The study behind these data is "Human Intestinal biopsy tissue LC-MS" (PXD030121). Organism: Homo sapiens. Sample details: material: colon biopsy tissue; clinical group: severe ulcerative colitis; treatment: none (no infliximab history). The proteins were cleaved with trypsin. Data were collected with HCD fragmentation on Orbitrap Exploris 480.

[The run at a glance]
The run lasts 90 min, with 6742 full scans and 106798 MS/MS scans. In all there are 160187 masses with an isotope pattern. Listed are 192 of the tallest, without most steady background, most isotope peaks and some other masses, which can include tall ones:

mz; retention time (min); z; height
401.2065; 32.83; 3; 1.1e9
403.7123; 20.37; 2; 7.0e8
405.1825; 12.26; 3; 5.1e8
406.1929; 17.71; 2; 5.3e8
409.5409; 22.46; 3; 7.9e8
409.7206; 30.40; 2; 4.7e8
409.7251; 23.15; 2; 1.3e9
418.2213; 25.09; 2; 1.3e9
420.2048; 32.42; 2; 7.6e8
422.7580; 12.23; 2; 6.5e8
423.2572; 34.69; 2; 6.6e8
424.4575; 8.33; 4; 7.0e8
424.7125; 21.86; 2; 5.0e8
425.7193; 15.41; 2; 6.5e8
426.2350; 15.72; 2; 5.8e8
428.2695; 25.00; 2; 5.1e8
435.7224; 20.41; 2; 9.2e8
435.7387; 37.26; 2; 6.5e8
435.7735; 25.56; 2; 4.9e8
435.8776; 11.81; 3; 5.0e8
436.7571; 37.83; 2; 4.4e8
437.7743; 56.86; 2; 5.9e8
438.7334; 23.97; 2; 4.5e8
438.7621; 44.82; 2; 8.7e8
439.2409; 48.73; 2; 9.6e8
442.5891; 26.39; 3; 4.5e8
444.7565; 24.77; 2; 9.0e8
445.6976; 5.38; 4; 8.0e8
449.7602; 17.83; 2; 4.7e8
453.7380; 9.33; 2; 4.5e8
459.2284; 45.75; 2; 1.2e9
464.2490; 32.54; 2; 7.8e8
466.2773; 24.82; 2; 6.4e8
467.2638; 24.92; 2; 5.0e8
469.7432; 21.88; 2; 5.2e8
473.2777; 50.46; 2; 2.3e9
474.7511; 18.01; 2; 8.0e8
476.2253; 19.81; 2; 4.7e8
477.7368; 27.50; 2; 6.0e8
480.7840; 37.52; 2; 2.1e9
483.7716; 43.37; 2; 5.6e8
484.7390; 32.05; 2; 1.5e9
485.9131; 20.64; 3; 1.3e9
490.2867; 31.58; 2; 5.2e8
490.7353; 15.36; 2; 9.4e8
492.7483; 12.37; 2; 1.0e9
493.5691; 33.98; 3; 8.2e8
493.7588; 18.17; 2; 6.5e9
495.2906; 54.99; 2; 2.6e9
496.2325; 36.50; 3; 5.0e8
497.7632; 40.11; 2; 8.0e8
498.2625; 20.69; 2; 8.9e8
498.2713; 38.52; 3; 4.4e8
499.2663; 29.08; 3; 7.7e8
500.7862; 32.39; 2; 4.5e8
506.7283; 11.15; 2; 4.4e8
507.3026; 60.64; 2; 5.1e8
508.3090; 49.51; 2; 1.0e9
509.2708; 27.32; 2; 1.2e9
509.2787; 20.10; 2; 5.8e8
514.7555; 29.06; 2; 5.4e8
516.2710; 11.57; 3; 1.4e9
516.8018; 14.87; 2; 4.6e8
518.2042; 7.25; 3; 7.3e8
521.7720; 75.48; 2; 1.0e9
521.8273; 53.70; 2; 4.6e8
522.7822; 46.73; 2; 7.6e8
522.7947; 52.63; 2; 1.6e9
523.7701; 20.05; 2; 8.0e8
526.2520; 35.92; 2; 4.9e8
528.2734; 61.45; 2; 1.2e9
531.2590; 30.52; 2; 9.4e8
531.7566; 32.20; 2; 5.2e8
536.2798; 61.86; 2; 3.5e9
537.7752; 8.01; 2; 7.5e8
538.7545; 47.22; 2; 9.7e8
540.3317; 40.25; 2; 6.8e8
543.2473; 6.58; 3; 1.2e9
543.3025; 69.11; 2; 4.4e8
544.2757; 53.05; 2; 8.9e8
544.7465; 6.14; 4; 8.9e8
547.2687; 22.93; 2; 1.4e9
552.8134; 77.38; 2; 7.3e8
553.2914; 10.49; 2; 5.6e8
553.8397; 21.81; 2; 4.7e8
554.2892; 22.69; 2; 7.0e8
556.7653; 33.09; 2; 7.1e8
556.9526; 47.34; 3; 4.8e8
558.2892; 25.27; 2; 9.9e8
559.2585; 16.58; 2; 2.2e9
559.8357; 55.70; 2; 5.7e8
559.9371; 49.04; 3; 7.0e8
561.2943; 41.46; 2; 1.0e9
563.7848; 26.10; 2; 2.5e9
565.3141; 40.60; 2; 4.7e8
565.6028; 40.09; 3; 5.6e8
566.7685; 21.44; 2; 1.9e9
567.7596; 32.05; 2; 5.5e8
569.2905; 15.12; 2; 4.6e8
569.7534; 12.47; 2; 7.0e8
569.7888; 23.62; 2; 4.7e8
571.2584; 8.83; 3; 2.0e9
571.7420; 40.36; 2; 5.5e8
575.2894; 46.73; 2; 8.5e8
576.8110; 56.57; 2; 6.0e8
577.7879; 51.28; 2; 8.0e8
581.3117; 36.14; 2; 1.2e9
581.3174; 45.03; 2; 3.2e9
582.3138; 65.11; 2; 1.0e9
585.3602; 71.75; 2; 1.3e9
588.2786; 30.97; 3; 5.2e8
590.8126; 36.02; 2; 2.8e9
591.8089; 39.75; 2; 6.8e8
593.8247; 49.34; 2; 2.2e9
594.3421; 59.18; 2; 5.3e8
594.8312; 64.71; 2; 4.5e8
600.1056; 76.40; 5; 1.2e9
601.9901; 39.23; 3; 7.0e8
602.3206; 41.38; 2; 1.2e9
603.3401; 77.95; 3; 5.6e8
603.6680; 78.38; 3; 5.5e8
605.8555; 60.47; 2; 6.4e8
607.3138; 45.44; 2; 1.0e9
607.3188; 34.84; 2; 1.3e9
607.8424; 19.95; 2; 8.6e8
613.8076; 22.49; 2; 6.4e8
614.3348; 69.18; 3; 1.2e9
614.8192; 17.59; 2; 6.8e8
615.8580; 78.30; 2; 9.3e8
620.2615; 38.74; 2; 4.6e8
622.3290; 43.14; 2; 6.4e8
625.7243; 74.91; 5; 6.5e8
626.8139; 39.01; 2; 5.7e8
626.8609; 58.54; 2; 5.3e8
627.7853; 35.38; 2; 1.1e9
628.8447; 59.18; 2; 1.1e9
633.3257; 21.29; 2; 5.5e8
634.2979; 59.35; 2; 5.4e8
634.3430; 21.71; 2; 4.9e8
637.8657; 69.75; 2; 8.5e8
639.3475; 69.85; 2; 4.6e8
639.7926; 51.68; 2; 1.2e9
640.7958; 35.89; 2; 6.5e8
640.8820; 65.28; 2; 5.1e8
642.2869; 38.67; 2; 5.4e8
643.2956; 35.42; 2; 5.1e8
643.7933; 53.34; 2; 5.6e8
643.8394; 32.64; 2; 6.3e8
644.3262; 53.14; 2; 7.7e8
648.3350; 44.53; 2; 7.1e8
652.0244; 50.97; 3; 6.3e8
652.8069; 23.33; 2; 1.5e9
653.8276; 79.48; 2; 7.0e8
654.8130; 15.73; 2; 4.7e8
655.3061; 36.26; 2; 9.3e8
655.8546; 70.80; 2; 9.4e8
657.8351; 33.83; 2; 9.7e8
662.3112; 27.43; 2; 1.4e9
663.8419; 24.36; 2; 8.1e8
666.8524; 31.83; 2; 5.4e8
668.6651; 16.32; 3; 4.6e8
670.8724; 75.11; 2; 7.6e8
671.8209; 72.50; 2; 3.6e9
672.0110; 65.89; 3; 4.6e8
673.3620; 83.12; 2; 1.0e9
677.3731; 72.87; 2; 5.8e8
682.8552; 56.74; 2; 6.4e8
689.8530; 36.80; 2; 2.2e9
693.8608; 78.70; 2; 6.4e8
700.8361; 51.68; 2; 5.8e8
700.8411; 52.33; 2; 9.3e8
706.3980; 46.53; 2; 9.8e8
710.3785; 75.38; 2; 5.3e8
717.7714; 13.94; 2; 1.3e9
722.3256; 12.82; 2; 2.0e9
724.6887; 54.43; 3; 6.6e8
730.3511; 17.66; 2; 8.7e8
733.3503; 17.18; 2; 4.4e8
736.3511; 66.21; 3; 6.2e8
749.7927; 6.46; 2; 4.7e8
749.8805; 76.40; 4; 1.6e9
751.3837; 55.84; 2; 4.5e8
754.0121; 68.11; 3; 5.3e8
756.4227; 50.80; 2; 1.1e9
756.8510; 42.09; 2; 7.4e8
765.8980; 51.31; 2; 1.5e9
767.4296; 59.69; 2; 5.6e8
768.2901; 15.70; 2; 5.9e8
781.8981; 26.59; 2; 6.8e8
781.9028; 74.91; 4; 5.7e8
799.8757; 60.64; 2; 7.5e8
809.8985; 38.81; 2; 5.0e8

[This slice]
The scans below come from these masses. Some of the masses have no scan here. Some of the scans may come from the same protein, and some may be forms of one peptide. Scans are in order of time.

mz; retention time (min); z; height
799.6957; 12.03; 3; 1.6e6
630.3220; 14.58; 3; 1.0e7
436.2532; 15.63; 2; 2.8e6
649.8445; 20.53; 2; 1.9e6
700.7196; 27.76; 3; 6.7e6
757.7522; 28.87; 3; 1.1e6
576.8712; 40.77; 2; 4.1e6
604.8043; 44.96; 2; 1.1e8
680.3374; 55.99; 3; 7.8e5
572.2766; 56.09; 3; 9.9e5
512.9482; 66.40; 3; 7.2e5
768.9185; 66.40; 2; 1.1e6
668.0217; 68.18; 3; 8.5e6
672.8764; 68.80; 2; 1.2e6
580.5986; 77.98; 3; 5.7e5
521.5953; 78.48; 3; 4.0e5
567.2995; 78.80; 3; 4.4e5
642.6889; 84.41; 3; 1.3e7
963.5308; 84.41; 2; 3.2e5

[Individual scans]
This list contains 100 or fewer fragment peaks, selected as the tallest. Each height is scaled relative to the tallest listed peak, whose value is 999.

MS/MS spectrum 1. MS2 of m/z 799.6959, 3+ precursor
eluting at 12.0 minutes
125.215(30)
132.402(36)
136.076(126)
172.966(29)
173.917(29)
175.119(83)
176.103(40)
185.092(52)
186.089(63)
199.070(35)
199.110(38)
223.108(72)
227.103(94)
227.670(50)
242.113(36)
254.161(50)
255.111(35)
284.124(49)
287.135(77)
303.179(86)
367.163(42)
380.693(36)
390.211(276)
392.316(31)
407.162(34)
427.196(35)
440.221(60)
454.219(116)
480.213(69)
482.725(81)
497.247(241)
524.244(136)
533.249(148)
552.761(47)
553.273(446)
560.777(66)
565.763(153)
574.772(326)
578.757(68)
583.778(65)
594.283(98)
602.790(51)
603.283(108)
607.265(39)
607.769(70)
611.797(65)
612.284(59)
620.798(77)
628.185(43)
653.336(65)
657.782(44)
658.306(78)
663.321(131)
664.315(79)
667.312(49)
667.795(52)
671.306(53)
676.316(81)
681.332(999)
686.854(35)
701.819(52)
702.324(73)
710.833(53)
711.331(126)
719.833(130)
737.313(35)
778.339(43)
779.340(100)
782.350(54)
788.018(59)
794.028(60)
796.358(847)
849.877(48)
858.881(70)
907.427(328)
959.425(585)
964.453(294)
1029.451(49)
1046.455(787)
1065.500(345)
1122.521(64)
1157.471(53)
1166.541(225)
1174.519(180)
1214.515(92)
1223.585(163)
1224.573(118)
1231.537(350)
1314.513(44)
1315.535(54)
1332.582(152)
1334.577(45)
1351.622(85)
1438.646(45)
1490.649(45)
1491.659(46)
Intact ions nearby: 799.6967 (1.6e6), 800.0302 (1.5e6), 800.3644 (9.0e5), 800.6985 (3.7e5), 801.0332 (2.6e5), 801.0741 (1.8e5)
Best candidate: RPGGEPSPEGTTGQSYNQ(+0.98)YSQR, medium; or RPGGEPSPEGTTGQSYN(+0.98)QYSQR, very low
Positional isomers that this scan does not fully resolve.
Peak assignments, assuming the first:
imm. Y: 136.076
y1+: 175.119
internal PS: 185.092
internal GQ: 186.089
internal EP-CO: 199.110
internal EP: 227.103
b2+: 254.161
internal GEP: 284.124
internal TGQ: 287.135
y2+: 303.179
b8-H2O++: 380.693
y3+: 390.211
b9++: 454.219
y7++: 480.213
b10++: 482.725
b5+: 497.247
b11-H2O++: 524.244
b11++: 533.249
y4+: 553.273
b12-H2O++: 574.772
y9-H2O++: 578.757
b12++: 583.778
b13-H2O++: 603.283
y10-H2O++: 607.265
b13++: 612.284
a7+: 653.336
y11-H2O++: 657.782
b7-H2O+: 663.321
b7-NH3+: 664.315
b14-H2O++: 667.312
b14-NH3++: 667.795
b14++: 676.316
b7+: 681.332
b15-H2O++: 710.833
b15++: 719.833
y13-NH3++: 737.313
y6-H2O+: 778.339
y6-NH3+: 779.340
precursor-NH3+++: 794.028
y6+: 796.358
b17-NH3++: 849.877
y15++: 858.881
b9+: 907.427
y7+: 959.425
b10+: 964.453
y8+: 1046.455
b11+: 1065.500
y9-NH3+: 1157.471
b12+: 1166.541
y9+: 1174.519
y10-NH3+: 1214.515
y10+: 1231.537
y11+: 1332.582
b14+: 1351.622
b15+: 1438.646
y13+: 1490.649
y13+ isotope: 1491.659

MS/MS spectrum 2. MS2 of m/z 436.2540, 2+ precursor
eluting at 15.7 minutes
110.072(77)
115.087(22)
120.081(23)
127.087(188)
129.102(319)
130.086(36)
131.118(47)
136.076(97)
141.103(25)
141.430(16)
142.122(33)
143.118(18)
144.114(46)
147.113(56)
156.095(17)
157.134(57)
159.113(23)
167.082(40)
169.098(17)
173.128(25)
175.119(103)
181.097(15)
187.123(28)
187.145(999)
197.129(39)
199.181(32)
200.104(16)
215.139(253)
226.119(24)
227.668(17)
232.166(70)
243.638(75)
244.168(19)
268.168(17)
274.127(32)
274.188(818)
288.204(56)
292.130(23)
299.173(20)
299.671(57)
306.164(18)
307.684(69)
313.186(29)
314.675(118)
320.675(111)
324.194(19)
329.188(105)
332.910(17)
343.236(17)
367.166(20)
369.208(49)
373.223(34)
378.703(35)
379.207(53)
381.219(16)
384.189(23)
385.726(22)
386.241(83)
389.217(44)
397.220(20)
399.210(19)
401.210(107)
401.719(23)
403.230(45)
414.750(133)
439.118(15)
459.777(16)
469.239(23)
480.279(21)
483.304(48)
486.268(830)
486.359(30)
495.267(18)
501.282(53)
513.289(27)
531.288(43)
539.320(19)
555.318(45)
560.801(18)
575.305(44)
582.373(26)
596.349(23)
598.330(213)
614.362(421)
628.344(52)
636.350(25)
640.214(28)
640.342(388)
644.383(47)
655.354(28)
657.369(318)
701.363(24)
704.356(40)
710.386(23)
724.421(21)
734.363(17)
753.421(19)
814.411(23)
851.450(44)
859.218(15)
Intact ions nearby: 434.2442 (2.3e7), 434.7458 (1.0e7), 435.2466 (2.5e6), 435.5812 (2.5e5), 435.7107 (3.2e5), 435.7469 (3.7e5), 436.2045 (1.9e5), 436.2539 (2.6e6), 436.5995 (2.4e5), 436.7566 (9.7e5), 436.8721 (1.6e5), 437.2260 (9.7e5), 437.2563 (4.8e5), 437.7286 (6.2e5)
Best candidate: TIK(+43.01)PDVR, fairly high
Peak assignments:
y1+: 175.119
a2+: 187.145
b2-H2O+: 197.129
b2+: 215.139
y4++: 243.638
y2+: 274.188
y5-NH3++: 320.675
y5++: 329.188
internal K(+43.01)PD: 384.189
y6++: 385.726
b3+: 386.241
y3+: 389.217
y4-NH3+: 469.239
y4+: 486.268
y5-NH3+: 640.342
y5+: 657.369
y6-NH3+: 753.421

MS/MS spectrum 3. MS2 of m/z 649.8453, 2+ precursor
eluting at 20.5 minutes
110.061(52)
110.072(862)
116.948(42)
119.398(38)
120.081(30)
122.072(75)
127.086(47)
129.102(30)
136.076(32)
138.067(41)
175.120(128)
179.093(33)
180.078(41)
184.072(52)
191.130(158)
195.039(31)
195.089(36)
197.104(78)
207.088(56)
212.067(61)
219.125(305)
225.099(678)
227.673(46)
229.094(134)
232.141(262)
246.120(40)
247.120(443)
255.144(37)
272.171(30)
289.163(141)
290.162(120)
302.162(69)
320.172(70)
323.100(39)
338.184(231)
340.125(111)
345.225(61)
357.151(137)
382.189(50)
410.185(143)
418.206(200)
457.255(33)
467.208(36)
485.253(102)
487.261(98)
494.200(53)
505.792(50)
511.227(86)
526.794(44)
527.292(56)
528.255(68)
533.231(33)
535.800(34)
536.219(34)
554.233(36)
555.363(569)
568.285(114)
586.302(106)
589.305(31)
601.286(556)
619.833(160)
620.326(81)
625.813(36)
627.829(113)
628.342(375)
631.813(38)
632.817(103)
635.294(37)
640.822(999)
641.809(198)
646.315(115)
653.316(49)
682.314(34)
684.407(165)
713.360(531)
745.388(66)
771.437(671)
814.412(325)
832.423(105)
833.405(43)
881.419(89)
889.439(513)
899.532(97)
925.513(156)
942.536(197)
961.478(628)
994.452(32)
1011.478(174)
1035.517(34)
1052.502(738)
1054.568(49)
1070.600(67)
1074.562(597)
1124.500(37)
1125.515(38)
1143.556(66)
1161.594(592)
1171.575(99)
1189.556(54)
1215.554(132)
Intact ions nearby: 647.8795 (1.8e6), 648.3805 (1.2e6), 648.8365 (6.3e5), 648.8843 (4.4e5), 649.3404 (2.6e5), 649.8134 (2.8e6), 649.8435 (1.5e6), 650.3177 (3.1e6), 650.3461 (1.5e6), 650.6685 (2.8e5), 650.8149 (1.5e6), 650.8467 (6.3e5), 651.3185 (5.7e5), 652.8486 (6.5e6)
Best candidate: NNQK(+43.01)SEPLIGR, fairly high
Peak assignments:
y1+: 175.120
b2-NH3+: 212.067
b2+: 229.094
y2+: 232.141
b3-NH3+: 340.125
y3+: 345.225
b3+: 357.151
b4-NH3+: 511.227
y9-H2O++: 526.794
y9-NH3++: 527.292
b4+: 528.255
y9++: 535.800
y5+: 555.363
y6+: 684.407
y7+: 771.437
y8-NH3+: 925.513
y8+: 942.536
y9+: 1070.600

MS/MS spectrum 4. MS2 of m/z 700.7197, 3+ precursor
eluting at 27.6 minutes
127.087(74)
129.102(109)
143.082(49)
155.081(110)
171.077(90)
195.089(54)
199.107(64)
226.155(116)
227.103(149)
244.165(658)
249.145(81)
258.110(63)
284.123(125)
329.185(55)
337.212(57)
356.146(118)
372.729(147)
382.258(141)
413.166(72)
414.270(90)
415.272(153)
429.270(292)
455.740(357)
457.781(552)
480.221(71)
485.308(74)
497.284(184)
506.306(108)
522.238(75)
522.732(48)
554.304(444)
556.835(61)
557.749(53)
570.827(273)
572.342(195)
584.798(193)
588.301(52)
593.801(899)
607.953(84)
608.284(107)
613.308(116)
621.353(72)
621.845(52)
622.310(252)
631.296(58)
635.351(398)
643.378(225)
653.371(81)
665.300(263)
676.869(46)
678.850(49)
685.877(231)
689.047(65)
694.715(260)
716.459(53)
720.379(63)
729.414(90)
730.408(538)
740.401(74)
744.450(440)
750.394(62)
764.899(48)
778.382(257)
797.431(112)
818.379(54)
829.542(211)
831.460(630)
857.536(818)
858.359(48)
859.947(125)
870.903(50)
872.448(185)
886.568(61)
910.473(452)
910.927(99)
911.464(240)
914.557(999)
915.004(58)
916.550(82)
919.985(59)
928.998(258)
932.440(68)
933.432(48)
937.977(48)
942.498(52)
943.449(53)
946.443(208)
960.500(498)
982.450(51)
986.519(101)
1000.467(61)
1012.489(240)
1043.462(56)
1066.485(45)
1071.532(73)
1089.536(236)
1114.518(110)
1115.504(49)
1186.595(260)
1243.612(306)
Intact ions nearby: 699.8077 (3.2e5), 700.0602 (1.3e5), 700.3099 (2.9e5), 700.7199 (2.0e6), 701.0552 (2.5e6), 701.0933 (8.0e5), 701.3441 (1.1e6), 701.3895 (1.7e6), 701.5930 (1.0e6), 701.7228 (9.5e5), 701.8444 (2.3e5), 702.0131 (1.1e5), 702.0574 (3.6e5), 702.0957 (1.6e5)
Best candidate: KPRPPPALGPEETSASAGLPK, high
Peak assignments:
internal GP-CO: 127.087
y1-H2O+: 129.102
internal GP: 155.081
internal PE-CO: 199.107
b2+: 226.155
internal PE: 227.103
y2+: 244.165
internal GPE: 284.123
b6++: 337.212
internal PEE: 356.146
b7++: 372.729
b3+: 382.258
internal GPEE: 413.166
y4+: 414.270
b8++: 429.270
b9++: 457.781
y5+: 485.308
b10++: 506.306
b11++: 570.827
y6+: 572.342
y12-H2O++: 584.798
y12++: 593.801
y13-H2O++: 613.308
y13++: 622.310
b12++: 635.351
y7+: 643.378
b13-H2O++: 676.869
y14++: 678.850
b13++: 685.877
precursor-H2O+++: 694.715
a7+: 716.459
b14-H2O++: 720.379
y8+: 730.408
b7+: 744.450
b15++: 764.899
a8+: 829.542
y9+: 831.460
b8+: 857.536
y18++: 859.947
b18++: 872.448
b9+: 914.557
b19-H2O++: 919.985
b19++: 928.998
y10-H2O+: 942.498
y10+: 960.500
y20++: 986.519
y11-H2O+: 1071.532
y11+: 1089.536
y12+: 1186.595
y13+: 1243.612

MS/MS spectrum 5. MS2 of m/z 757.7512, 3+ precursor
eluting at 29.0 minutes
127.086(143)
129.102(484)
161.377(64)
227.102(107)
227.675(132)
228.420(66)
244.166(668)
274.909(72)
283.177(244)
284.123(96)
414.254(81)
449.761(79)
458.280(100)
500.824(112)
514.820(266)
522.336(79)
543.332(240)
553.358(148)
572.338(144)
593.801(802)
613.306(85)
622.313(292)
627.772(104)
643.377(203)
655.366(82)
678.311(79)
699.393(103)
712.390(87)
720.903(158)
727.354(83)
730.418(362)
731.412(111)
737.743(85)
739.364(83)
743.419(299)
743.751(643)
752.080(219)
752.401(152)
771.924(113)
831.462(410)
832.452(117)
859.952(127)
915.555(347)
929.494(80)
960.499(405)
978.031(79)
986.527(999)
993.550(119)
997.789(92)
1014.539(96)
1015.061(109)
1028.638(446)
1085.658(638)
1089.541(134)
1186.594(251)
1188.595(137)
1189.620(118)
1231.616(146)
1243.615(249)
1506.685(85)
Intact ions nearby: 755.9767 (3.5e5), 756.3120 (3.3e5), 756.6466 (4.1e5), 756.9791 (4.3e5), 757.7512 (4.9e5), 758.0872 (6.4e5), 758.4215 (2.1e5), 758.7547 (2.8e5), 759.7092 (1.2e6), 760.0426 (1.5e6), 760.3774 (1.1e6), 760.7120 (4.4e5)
Compared with scan 4, the neutral mass is about 171.09 Da heavier. The peaks in common include that scan's y10+, y11+, y12+, y12++, y13+, y13++, y18++ and y20++. Shifted by that mass, divided by the ion's charge: scan 4's b3+ to 553.358 (b4+ here), b7+ to 915.555 (b8+ here), b7++ to 458.280 (b8++ here), b8+ to 1028.638 (b9+ here), b8++ to 514.820 (b9++ here).
Best candidate: KK(+43.01)PRPPPALGPEETSASAGLPK, medium; or K(+43.01)KPRPPPALGPEETSASAGLPK, very low
Positional isomers that this scan does not fully resolve.
Peak assignments, assuming the first:
y1-H2O+: 129.102
internal PE: 227.102
y2+: 244.166
b2-NH3+: 283.177
internal GPE: 284.123
b8-NH3++: 449.761
b8++: 458.280
b9++: 514.820
b10++: 543.332
b4+: 553.358
y6+: 572.338
y12++: 593.801
y13-H2O++: 613.306
y13++: 622.313
y7+: 643.377
y8-H2O+: 712.390
b13++: 720.903
y8+: 730.418
precursor-NH3+++: 752.080
y9+: 831.462
y18++: 859.952
b8+: 915.555
b18++: 929.494
y10+: 960.499
y20++: 986.527
b20++: 1014.539
b9+: 1028.638
b10+: 1085.658
y11+: 1089.541
y12+: 1186.594
y13+: 1243.615

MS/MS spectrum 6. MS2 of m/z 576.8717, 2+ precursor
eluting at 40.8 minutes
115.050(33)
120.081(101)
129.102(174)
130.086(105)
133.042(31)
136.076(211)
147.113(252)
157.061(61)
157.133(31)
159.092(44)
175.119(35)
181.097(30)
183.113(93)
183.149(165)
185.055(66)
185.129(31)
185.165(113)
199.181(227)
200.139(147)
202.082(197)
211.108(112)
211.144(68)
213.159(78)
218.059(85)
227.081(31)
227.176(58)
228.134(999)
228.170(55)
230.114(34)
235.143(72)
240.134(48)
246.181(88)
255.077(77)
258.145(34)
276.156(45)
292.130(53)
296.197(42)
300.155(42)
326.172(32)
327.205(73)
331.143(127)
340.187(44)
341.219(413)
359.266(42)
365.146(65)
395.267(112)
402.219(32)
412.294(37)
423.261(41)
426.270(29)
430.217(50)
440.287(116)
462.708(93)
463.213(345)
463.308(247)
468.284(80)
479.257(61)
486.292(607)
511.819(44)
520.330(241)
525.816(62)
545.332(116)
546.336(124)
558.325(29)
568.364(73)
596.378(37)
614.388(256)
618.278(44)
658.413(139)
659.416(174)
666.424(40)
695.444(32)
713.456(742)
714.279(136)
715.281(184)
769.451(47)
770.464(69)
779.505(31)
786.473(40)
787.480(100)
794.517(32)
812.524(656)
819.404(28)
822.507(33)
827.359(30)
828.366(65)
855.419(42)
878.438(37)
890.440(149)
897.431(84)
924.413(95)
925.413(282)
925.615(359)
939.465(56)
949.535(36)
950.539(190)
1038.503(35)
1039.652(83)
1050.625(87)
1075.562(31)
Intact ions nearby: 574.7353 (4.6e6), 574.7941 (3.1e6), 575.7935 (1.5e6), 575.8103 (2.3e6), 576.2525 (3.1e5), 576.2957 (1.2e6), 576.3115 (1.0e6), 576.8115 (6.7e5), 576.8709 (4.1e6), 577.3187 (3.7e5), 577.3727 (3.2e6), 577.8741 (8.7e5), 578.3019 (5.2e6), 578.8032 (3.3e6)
Best candidate: LNLVVKPLEK, high
Peak assignments:
y1-H2O+: 129.102
y1-NH3+: 130.086
y1+: 147.113
internal PL-CO: 183.149
internal LV-CO: 185.165
a2+: 200.139
b2-NH3+: 211.108
internal PL: 211.144
internal LV: 213.159
b2+: 228.134
internal VK: 228.170
y2-H2O+: 258.145
y2+: 276.156
internal NLV: 327.205
internal PLE: 340.187
b3+: 341.219
a4+: 412.294
b4-NH3+: 423.261
internal NLVV: 426.270
b4+: 440.287
y8++: 463.308
y4-H2O+: 468.284
y4+: 486.292
y9-NH3++: 511.819
y9++: 520.330
precursor-NH3++: 568.364
y5-H2O+: 596.378
y5+: 614.388
y6-H2O+: 695.444
y6+: 713.456
y7-H2O+: 794.517
y7+: 812.524
y8+: 925.615
y9+: 1039.652

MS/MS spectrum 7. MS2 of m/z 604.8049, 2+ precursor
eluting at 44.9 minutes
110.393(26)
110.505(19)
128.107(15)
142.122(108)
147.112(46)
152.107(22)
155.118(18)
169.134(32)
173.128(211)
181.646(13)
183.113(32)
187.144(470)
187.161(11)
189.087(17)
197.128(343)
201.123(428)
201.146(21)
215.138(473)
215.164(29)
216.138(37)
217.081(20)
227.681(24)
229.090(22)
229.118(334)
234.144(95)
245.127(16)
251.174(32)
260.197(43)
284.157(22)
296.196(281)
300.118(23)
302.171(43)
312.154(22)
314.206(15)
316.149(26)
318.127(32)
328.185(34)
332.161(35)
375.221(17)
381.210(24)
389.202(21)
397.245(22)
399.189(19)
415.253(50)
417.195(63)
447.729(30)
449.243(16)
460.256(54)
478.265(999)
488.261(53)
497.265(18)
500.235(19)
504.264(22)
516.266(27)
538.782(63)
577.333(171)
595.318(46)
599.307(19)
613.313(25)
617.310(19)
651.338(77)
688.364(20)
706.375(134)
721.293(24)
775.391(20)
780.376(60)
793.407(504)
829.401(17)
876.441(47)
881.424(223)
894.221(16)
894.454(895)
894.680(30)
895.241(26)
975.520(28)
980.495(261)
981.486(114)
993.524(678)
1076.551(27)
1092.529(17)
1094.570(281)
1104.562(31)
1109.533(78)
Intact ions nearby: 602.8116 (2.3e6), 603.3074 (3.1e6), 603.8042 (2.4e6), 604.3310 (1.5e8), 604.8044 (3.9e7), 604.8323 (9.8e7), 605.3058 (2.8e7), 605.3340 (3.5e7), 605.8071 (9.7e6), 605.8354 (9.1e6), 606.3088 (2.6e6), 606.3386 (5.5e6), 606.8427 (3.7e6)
Best candidate: VEVTEFEDIK, high
Peak assignments:
y1+: 147.112
a2+: 201.123
b2+: 229.118
y2+: 260.197
b3+: 328.185
y3+: 375.221
y4+: 504.264
y5+: 651.338
y6+: 780.376
y7+: 881.424
y8+: 980.495
y9+: 1109.533
Another precursor seems to contribute: ITVTSEVPFSK, 2+, precursor 604.33. Ions: b2+ 215.138, y2+ 234.144, b3+ 314.206, y3+ 381.210, b4+ 415.253, y4+ 478.265, y5+ 577.333, y6+ 706.375, y7+ 793.407, y8+ 894.454, y9+ 993.524, y10+ 1094.570

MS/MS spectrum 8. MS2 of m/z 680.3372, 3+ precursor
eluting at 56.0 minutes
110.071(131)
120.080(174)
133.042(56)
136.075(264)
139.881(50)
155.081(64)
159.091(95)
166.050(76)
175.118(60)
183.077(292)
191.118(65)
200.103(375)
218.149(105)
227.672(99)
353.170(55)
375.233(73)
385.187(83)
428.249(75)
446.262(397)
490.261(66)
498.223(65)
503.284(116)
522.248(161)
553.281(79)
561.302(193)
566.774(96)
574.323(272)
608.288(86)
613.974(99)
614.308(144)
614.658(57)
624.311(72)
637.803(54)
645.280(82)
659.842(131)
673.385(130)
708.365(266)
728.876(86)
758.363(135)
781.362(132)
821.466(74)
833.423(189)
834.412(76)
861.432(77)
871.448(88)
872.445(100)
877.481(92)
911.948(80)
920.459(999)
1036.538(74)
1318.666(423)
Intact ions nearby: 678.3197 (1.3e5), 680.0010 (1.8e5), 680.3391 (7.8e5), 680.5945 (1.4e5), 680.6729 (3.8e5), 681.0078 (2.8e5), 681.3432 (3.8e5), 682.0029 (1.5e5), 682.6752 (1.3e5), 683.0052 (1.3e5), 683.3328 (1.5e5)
Best candidate: AQPWTHPGQSQLFADLSR, high
Peak assignments:
imm. H: 110.071
imm. F: 120.080
internal PG: 155.081
imm. W: 159.091
y1+: 175.118
b2-NH3+: 183.077
b2+: 200.103
y3+: 375.233
internal PWT: 385.187
y4+: 490.261
internal PWTH: 522.248
y5+: 561.302
y16+++: 613.974
y16+++ isotope: 614.308
y12++: 659.842
y6+: 708.365
y7+: 821.466
y16-NH3++: 911.948
y16++: 920.459
y9+: 1036.538
y12+: 1318.666

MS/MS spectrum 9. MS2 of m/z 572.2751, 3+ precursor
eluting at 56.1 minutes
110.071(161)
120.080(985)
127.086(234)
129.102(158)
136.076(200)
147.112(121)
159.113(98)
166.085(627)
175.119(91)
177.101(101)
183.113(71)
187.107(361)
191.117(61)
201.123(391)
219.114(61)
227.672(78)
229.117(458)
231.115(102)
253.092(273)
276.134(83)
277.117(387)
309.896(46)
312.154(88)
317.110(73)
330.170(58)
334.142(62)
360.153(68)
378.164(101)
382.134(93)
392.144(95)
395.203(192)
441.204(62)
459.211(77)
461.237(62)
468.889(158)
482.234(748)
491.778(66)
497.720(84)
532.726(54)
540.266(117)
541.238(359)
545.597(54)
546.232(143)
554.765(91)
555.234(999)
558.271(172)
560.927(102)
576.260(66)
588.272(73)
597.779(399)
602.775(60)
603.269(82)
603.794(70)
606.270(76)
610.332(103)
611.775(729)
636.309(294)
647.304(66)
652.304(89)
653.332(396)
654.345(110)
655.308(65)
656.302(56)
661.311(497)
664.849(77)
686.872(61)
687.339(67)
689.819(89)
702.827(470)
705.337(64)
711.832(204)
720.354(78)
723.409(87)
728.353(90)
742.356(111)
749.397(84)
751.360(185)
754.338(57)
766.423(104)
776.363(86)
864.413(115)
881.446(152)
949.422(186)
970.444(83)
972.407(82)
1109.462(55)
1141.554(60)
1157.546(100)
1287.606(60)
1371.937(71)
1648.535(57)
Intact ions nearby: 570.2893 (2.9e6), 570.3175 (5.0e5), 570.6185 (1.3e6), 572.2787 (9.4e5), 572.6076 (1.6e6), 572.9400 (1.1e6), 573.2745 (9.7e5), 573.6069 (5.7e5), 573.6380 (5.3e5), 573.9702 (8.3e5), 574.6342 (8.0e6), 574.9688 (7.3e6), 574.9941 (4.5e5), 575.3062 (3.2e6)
Against scan 7, this peptide measures about 506.21 Da heavier. Shared peaks include scan 7's b2+. Moved by the same mass: that scan's y1+ to 653.332 (y5+ here), y3+ to 881.446 (y7+ here), y5+ to 1157.546 (y9+ here).
Best candidate: VEVTEFEDIK(+43.01)SGYR, fairly high
Peak assignments:
imm. F: 120.080
imm. Y: 136.076
y1+: 175.119
a2+: 201.123
b2+: 229.117
internal TEF-H2O: 360.153
internal TEF: 378.164
internal FED: 392.144
y3+: 395.203
y4+: 482.234
b5-H2O+: 540.266
b5+: 558.271
y5-NH3+: 636.309
b11-NH3++: 652.304
y5+: 653.332
b6-H2O+: 687.339
b6+: 705.337
y6-NH3+: 749.397
y6+: 766.423
y7-NH3+: 864.413
y7+: 881.446
b8+: 949.422
y9+: 1157.546

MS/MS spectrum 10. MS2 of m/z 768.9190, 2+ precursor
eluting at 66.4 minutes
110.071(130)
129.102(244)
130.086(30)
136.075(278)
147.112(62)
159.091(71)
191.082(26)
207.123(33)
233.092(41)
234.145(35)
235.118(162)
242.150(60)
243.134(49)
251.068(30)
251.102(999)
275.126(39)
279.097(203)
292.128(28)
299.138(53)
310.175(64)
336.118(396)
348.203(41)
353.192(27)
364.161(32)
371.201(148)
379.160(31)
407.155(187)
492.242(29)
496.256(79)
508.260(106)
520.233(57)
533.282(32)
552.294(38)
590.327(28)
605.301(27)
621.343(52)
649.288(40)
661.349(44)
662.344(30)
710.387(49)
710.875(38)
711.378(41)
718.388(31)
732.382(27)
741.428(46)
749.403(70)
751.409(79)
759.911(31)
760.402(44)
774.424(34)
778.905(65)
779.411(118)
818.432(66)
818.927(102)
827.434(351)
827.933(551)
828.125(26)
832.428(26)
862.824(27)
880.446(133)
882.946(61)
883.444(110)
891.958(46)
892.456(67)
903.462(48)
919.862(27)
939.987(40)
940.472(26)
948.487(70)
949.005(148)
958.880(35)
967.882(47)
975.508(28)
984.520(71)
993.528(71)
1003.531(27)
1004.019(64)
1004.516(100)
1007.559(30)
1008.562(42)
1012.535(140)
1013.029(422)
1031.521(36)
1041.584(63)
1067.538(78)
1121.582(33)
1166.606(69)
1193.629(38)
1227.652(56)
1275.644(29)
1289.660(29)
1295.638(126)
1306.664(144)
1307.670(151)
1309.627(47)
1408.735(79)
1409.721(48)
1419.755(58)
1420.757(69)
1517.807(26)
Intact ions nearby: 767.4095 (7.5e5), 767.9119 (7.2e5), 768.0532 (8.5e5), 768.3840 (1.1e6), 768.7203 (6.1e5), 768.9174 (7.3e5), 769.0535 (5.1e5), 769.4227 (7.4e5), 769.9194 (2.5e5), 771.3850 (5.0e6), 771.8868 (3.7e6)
Best candidate: KLEVDEITLWYK, fairly high
Peak assignments:
y1-H2O+: 129.102
y1-NH3+: 130.086
imm. Y: 136.075
y1+: 147.112
imm. W: 159.091
y2+: 310.175
y3+: 496.256
y5+: 710.387
precursor-H2O++: 759.911
precursor-NH3++: 760.402
b9+: 1041.584
y8+: 1067.538
y9+: 1166.606
b10+: 1227.652
y10+: 1295.638
y11+: 1408.735

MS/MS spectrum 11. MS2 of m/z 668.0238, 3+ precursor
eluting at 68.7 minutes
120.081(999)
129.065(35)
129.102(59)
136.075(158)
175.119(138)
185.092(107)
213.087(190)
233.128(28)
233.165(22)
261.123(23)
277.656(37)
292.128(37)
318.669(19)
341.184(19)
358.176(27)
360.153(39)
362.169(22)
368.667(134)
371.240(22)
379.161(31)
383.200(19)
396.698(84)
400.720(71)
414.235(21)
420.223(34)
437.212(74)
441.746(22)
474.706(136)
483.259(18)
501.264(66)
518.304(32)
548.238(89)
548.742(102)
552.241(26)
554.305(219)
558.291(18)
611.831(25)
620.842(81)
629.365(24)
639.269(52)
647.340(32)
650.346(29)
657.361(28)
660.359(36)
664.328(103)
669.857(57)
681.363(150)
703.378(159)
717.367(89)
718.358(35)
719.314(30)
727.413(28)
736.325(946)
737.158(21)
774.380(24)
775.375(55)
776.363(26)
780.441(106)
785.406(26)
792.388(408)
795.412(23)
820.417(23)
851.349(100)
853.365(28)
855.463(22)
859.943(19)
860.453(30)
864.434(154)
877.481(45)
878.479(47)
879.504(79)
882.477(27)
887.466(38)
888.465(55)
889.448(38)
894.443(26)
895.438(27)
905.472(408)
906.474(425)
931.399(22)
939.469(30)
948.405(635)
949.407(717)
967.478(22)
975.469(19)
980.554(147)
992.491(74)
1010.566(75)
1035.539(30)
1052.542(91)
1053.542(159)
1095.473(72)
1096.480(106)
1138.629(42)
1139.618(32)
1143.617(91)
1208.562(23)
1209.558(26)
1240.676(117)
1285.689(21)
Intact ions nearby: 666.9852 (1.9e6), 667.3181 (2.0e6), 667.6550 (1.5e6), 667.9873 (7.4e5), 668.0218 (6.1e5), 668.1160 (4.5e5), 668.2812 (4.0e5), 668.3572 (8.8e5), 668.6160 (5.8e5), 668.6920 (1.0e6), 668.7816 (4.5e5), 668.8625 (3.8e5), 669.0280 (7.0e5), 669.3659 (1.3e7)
Best candidate: SPVPPGPAPPLQFYPQGPR, fairly high
Peak assignments:
imm. F: 120.081
imm. Y: 136.075
y1+: 175.119
b2+: 185.092
y5++: 277.656
internal PPGPA: 420.223
y5+: 554.305
y11++: 650.346
b8+: 703.378
y6+: 717.367
y7+: 864.434
y8-NH3+: 975.469
y8+: 992.491
b11+: 1010.566
b12+: 1138.629
b13+: 1285.689
Another precursor seems to contribute: KDGLSYQIFPDPSDFDR, 3+, precursor 667.32. Ions: b4+ 414.235, y3+ 437.212, b5+ 501.264, y4+ 552.241, y5+ 639.269, b6+ 664.328, y6+ 736.325, b7+ 792.388, y7+ 851.349, b8+ 905.472, y8+ 948.405, b9+ 1052.542, y9+ 1095.473, y10+ 1208.562

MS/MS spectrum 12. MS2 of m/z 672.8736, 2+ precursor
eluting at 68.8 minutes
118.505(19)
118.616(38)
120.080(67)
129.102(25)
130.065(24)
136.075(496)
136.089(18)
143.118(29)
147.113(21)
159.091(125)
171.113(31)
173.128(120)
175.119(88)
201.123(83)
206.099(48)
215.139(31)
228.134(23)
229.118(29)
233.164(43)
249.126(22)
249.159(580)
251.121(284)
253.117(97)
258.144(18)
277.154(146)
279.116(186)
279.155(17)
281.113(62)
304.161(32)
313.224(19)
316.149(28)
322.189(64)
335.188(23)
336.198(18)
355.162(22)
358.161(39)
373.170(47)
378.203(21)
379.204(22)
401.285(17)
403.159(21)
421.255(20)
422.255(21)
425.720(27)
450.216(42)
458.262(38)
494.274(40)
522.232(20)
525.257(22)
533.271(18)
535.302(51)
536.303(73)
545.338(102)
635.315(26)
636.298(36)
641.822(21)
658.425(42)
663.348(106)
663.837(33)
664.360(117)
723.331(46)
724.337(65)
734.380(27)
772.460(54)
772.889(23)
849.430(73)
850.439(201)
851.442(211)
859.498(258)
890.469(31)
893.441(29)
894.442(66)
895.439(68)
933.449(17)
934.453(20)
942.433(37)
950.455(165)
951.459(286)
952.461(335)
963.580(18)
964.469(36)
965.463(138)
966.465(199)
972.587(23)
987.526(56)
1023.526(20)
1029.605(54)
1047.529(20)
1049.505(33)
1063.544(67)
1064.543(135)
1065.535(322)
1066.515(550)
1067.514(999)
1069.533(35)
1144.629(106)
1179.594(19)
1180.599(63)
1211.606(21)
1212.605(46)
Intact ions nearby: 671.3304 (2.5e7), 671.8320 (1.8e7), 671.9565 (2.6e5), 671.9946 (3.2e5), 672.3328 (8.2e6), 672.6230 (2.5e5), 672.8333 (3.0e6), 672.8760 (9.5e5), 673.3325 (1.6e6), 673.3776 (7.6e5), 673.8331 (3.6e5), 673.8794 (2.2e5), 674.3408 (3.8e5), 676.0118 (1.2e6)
Best candidate: SLDGISNIGSIIR, fairly high
Peak assignments:
a2+: 173.128
y1+: 175.119
b2+: 201.123
b3+: 316.149
b4-H2O+: 355.162
b4+: 373.170
y3+: 401.285
y5+: 545.338
y6+: 658.425
precursor-NH3++: 664.360
y7+: 772.460
y8+: 859.498
y9+: 972.587
y10+: 1029.605
y11+: 1144.629
Another precursor seems to contribute: GDWPGVVLSMER, 2+, precursor 673.33. Ions: y2+ 304.161, y4+ 522.232, y5+ 635.315, y6+ 734.380, y8+ 890.469, y9+ 987.526

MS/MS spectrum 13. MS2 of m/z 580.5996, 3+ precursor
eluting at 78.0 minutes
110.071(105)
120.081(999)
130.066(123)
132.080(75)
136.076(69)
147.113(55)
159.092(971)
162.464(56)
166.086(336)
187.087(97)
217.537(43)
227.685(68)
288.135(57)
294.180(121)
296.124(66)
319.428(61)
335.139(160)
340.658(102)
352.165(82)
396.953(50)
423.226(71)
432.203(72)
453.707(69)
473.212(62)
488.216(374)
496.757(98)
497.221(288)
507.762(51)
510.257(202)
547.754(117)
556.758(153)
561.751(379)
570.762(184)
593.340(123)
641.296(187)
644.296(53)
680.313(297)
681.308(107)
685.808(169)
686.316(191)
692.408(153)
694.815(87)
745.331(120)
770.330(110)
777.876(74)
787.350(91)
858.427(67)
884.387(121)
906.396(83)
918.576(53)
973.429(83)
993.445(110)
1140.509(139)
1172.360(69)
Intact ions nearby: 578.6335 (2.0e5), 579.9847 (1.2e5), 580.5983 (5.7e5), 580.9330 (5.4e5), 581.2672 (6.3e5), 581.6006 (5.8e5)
Best candidate: RQHEEPESFFTWF, high
Peak assignments:
imm. H: 110.071
imm. F: 120.081
imm. W: 159.092
y1+: 166.086
internal TW: 288.135
b5++: 340.658
y2+: 352.165
b7++: 453.707
b8-H2O++: 488.216
b8++: 497.221
b9-H2O++: 561.751
b9++: 570.762
b10++: 644.296
b5+: 680.313
b11-H2O++: 685.808
b11++: 694.815
b7+: 906.396
b8+: 993.445
b9+: 1140.509

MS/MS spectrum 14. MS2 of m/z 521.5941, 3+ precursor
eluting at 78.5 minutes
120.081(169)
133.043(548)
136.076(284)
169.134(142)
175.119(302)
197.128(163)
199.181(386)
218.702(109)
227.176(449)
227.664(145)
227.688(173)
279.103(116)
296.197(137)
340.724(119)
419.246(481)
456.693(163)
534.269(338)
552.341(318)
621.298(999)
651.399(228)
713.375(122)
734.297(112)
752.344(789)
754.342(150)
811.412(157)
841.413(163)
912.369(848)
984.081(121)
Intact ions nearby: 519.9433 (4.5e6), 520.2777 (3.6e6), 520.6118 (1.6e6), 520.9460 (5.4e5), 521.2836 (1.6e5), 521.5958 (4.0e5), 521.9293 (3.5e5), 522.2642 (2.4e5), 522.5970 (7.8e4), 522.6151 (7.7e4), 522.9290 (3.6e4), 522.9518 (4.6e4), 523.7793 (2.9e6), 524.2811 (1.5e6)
Best candidate: LLEPVVC(+57.02)MSDMLR, high
Peak assignments:
imm. C(cam): 133.043
internal PV-CO: 169.134
y1+: 175.119
internal PV: 197.128
a2+: 199.181
b2+: 227.176
internal PVV: 296.197
y3+: 419.246
y7++: 456.693
y4+: 534.269
b5+: 552.341
y5+: 621.298
b6+: 651.399
y6+: 752.344
y7+: 912.369

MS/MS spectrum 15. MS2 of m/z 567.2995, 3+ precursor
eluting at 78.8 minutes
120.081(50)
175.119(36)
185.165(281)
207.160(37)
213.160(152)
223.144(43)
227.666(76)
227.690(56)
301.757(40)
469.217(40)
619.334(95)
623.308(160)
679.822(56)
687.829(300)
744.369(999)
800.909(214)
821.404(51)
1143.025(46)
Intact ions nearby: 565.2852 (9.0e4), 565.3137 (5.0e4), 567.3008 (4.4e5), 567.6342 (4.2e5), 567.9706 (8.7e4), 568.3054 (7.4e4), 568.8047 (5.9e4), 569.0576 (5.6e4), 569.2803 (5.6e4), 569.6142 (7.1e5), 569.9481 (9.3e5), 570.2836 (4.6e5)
Best candidate: VLLESEQFLTELTR + a sodium ion in place of a proton (+21.982 Da) (site open), fairly high
Peak assignments:
imm. F: 120.081
y1+: 175.119
a2+: 185.165
b2+: 213.160
y5+: 619.334
y10++: 623.308
y11++: 687.829
y12++: 744.369
y13++: 800.909
b7+: 821.404

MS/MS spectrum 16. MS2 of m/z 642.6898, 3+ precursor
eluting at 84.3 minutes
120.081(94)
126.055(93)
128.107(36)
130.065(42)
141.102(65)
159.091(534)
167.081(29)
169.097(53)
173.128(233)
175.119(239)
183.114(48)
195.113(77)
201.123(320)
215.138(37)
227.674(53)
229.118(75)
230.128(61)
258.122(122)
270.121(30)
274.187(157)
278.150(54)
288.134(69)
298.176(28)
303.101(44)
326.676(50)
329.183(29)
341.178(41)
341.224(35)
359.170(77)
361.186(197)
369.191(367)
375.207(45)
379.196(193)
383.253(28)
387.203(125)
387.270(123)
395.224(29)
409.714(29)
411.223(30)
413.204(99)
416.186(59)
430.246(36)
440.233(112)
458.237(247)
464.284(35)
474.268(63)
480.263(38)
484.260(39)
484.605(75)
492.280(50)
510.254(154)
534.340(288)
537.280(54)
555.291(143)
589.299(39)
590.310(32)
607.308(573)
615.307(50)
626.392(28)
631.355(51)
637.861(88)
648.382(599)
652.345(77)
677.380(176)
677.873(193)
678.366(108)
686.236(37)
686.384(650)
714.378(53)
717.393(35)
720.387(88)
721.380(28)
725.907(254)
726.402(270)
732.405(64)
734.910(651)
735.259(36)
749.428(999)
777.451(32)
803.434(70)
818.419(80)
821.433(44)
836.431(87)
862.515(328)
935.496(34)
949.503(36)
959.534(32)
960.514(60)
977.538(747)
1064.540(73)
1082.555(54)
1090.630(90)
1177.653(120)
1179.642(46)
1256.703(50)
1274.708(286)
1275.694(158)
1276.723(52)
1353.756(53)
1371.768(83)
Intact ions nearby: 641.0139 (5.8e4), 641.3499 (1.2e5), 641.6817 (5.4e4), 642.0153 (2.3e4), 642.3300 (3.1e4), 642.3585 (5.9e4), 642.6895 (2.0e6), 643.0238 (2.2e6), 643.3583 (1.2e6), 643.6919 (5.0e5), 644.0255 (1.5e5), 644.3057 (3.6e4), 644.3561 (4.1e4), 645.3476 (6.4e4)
Best candidate: VTWAPPPSIDLTNFLVR, high
Peak assignments:
imm. F: 120.081
internal AP-CO: 141.102
imm. W: 159.091
internal AP: 169.097
a2+: 173.128
y1+: 175.119
b2-H2O+: 183.114
internal PP: 195.113
b2+: 201.123
internal LT: 215.138
internal ID: 229.118
internal WA-CO: 230.128
internal WA: 258.122
internal TW-H2O: 270.121
y2+: 274.187
internal TW: 288.134
internal PSI: 298.176
internal LTN: 329.183
internal TWA: 359.170
b3-H2O+: 369.191
internal PPPS: 379.196
b3+: 387.203
y3+: 387.270
internal PSID: 413.204
a4+: 430.246
b4-H2O+: 440.233
b4+: 458.237
internal NFLV: 474.268
y8-H2O++: 480.263
internal PPPSI: 492.280
internal PPSID: 510.254
y4+: 534.340
b5-H2O+: 537.280
b5+: 555.291
internal PPPSID: 607.308
y5-NH3+: 631.355
y11++: 637.861
y5+: 648.382
b6+: 652.345
y12-H2O++: 677.380
y12-NH3++: 677.873
y12++: 686.384
y13-H2O++: 725.907
y13-NH3++: 726.402
y6-NH3+: 732.405
y13++: 734.910
y6+: 749.428
b8-H2O+: 818.419
b8+: 836.431
y7+: 862.515
b9+: 949.503
y8-H2O+: 959.534
y8-NH3+: 960.514
y8+: 977.538
b10+: 1064.540
y9+: 1090.630
y10+: 1177.653
y11-H2O+: 1256.703
y11+: 1274.708
y12-H2O+: 1353.756
y12+: 1371.768

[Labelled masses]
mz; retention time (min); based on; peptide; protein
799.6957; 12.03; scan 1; RPGGEPSPEGTTGQSYNQ(+0.98)YSQR (site uncertain); FN1
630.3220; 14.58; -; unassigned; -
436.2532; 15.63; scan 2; TIK(+43.01)PDVR; FN1
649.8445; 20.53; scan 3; NNQK(+43.01)SEPLIGR; FN1
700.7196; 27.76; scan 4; KPRPPPALGPEETSASAGLPK; SET
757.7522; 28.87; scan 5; KK(+43.01)PRPPPALGPEETSASAGLPK (site uncertain); SET
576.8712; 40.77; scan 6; LNLVVKPLEK; UBL4A
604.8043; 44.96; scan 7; VEVTEFEDIK; SET (or a close relative)
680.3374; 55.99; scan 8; AQPWTHPGQSQLFADLSR; AOC3
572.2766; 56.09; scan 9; VEVTEFEDIK(+43.01)SGYR; SET (or a close relative)
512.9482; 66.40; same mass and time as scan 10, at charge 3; KLEVDEITLWYK; FAP
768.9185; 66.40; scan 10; KLEVDEITLWYK; FAP
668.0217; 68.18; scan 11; SPVPPGPAPPLQFYPQGPR; AOC3
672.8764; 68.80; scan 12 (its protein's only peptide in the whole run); SLDGISNIGSIIR; PLSCR4 (rests on one peptide)
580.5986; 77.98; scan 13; RQHEEPESFFTWF; SET (or a close relative)
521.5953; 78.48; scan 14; LLEPVVC(+57.02)MSDMLR; VPS4A
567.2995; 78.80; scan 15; VLLESEQFLTELTR and a sodium ion in place of a proton (+21.982 Da), position not fixed by the fragments; SRP14
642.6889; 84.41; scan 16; VTWAPPPSIDLTNFLVR; FN1
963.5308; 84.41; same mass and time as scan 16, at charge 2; VTWAPPPSIDLTNFLVR; FN1

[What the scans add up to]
- Scans 1, 2, 3 and 16: 4 peptides of Fibronectin (FN1, P02751). These scans cover residues 1376-1392, 1951-1957, 2069-2079 and 2426-2447 of its 2477 residues.
- Scans 4, 5, 7, 9 and 13: 5 peptides of Protein SET (SET, Q01105). These scans cover residues 14-35, 123-136 and 194-206 of its 290 residues. 3 of the peptides could also come from a close relative.
- Scans 8 and 11: 2 peptides of Amine oxidase [copper-containing] 3 (AOC3, Q16853). These scans cover residues 48-65 and 304-322 of its 763 residues.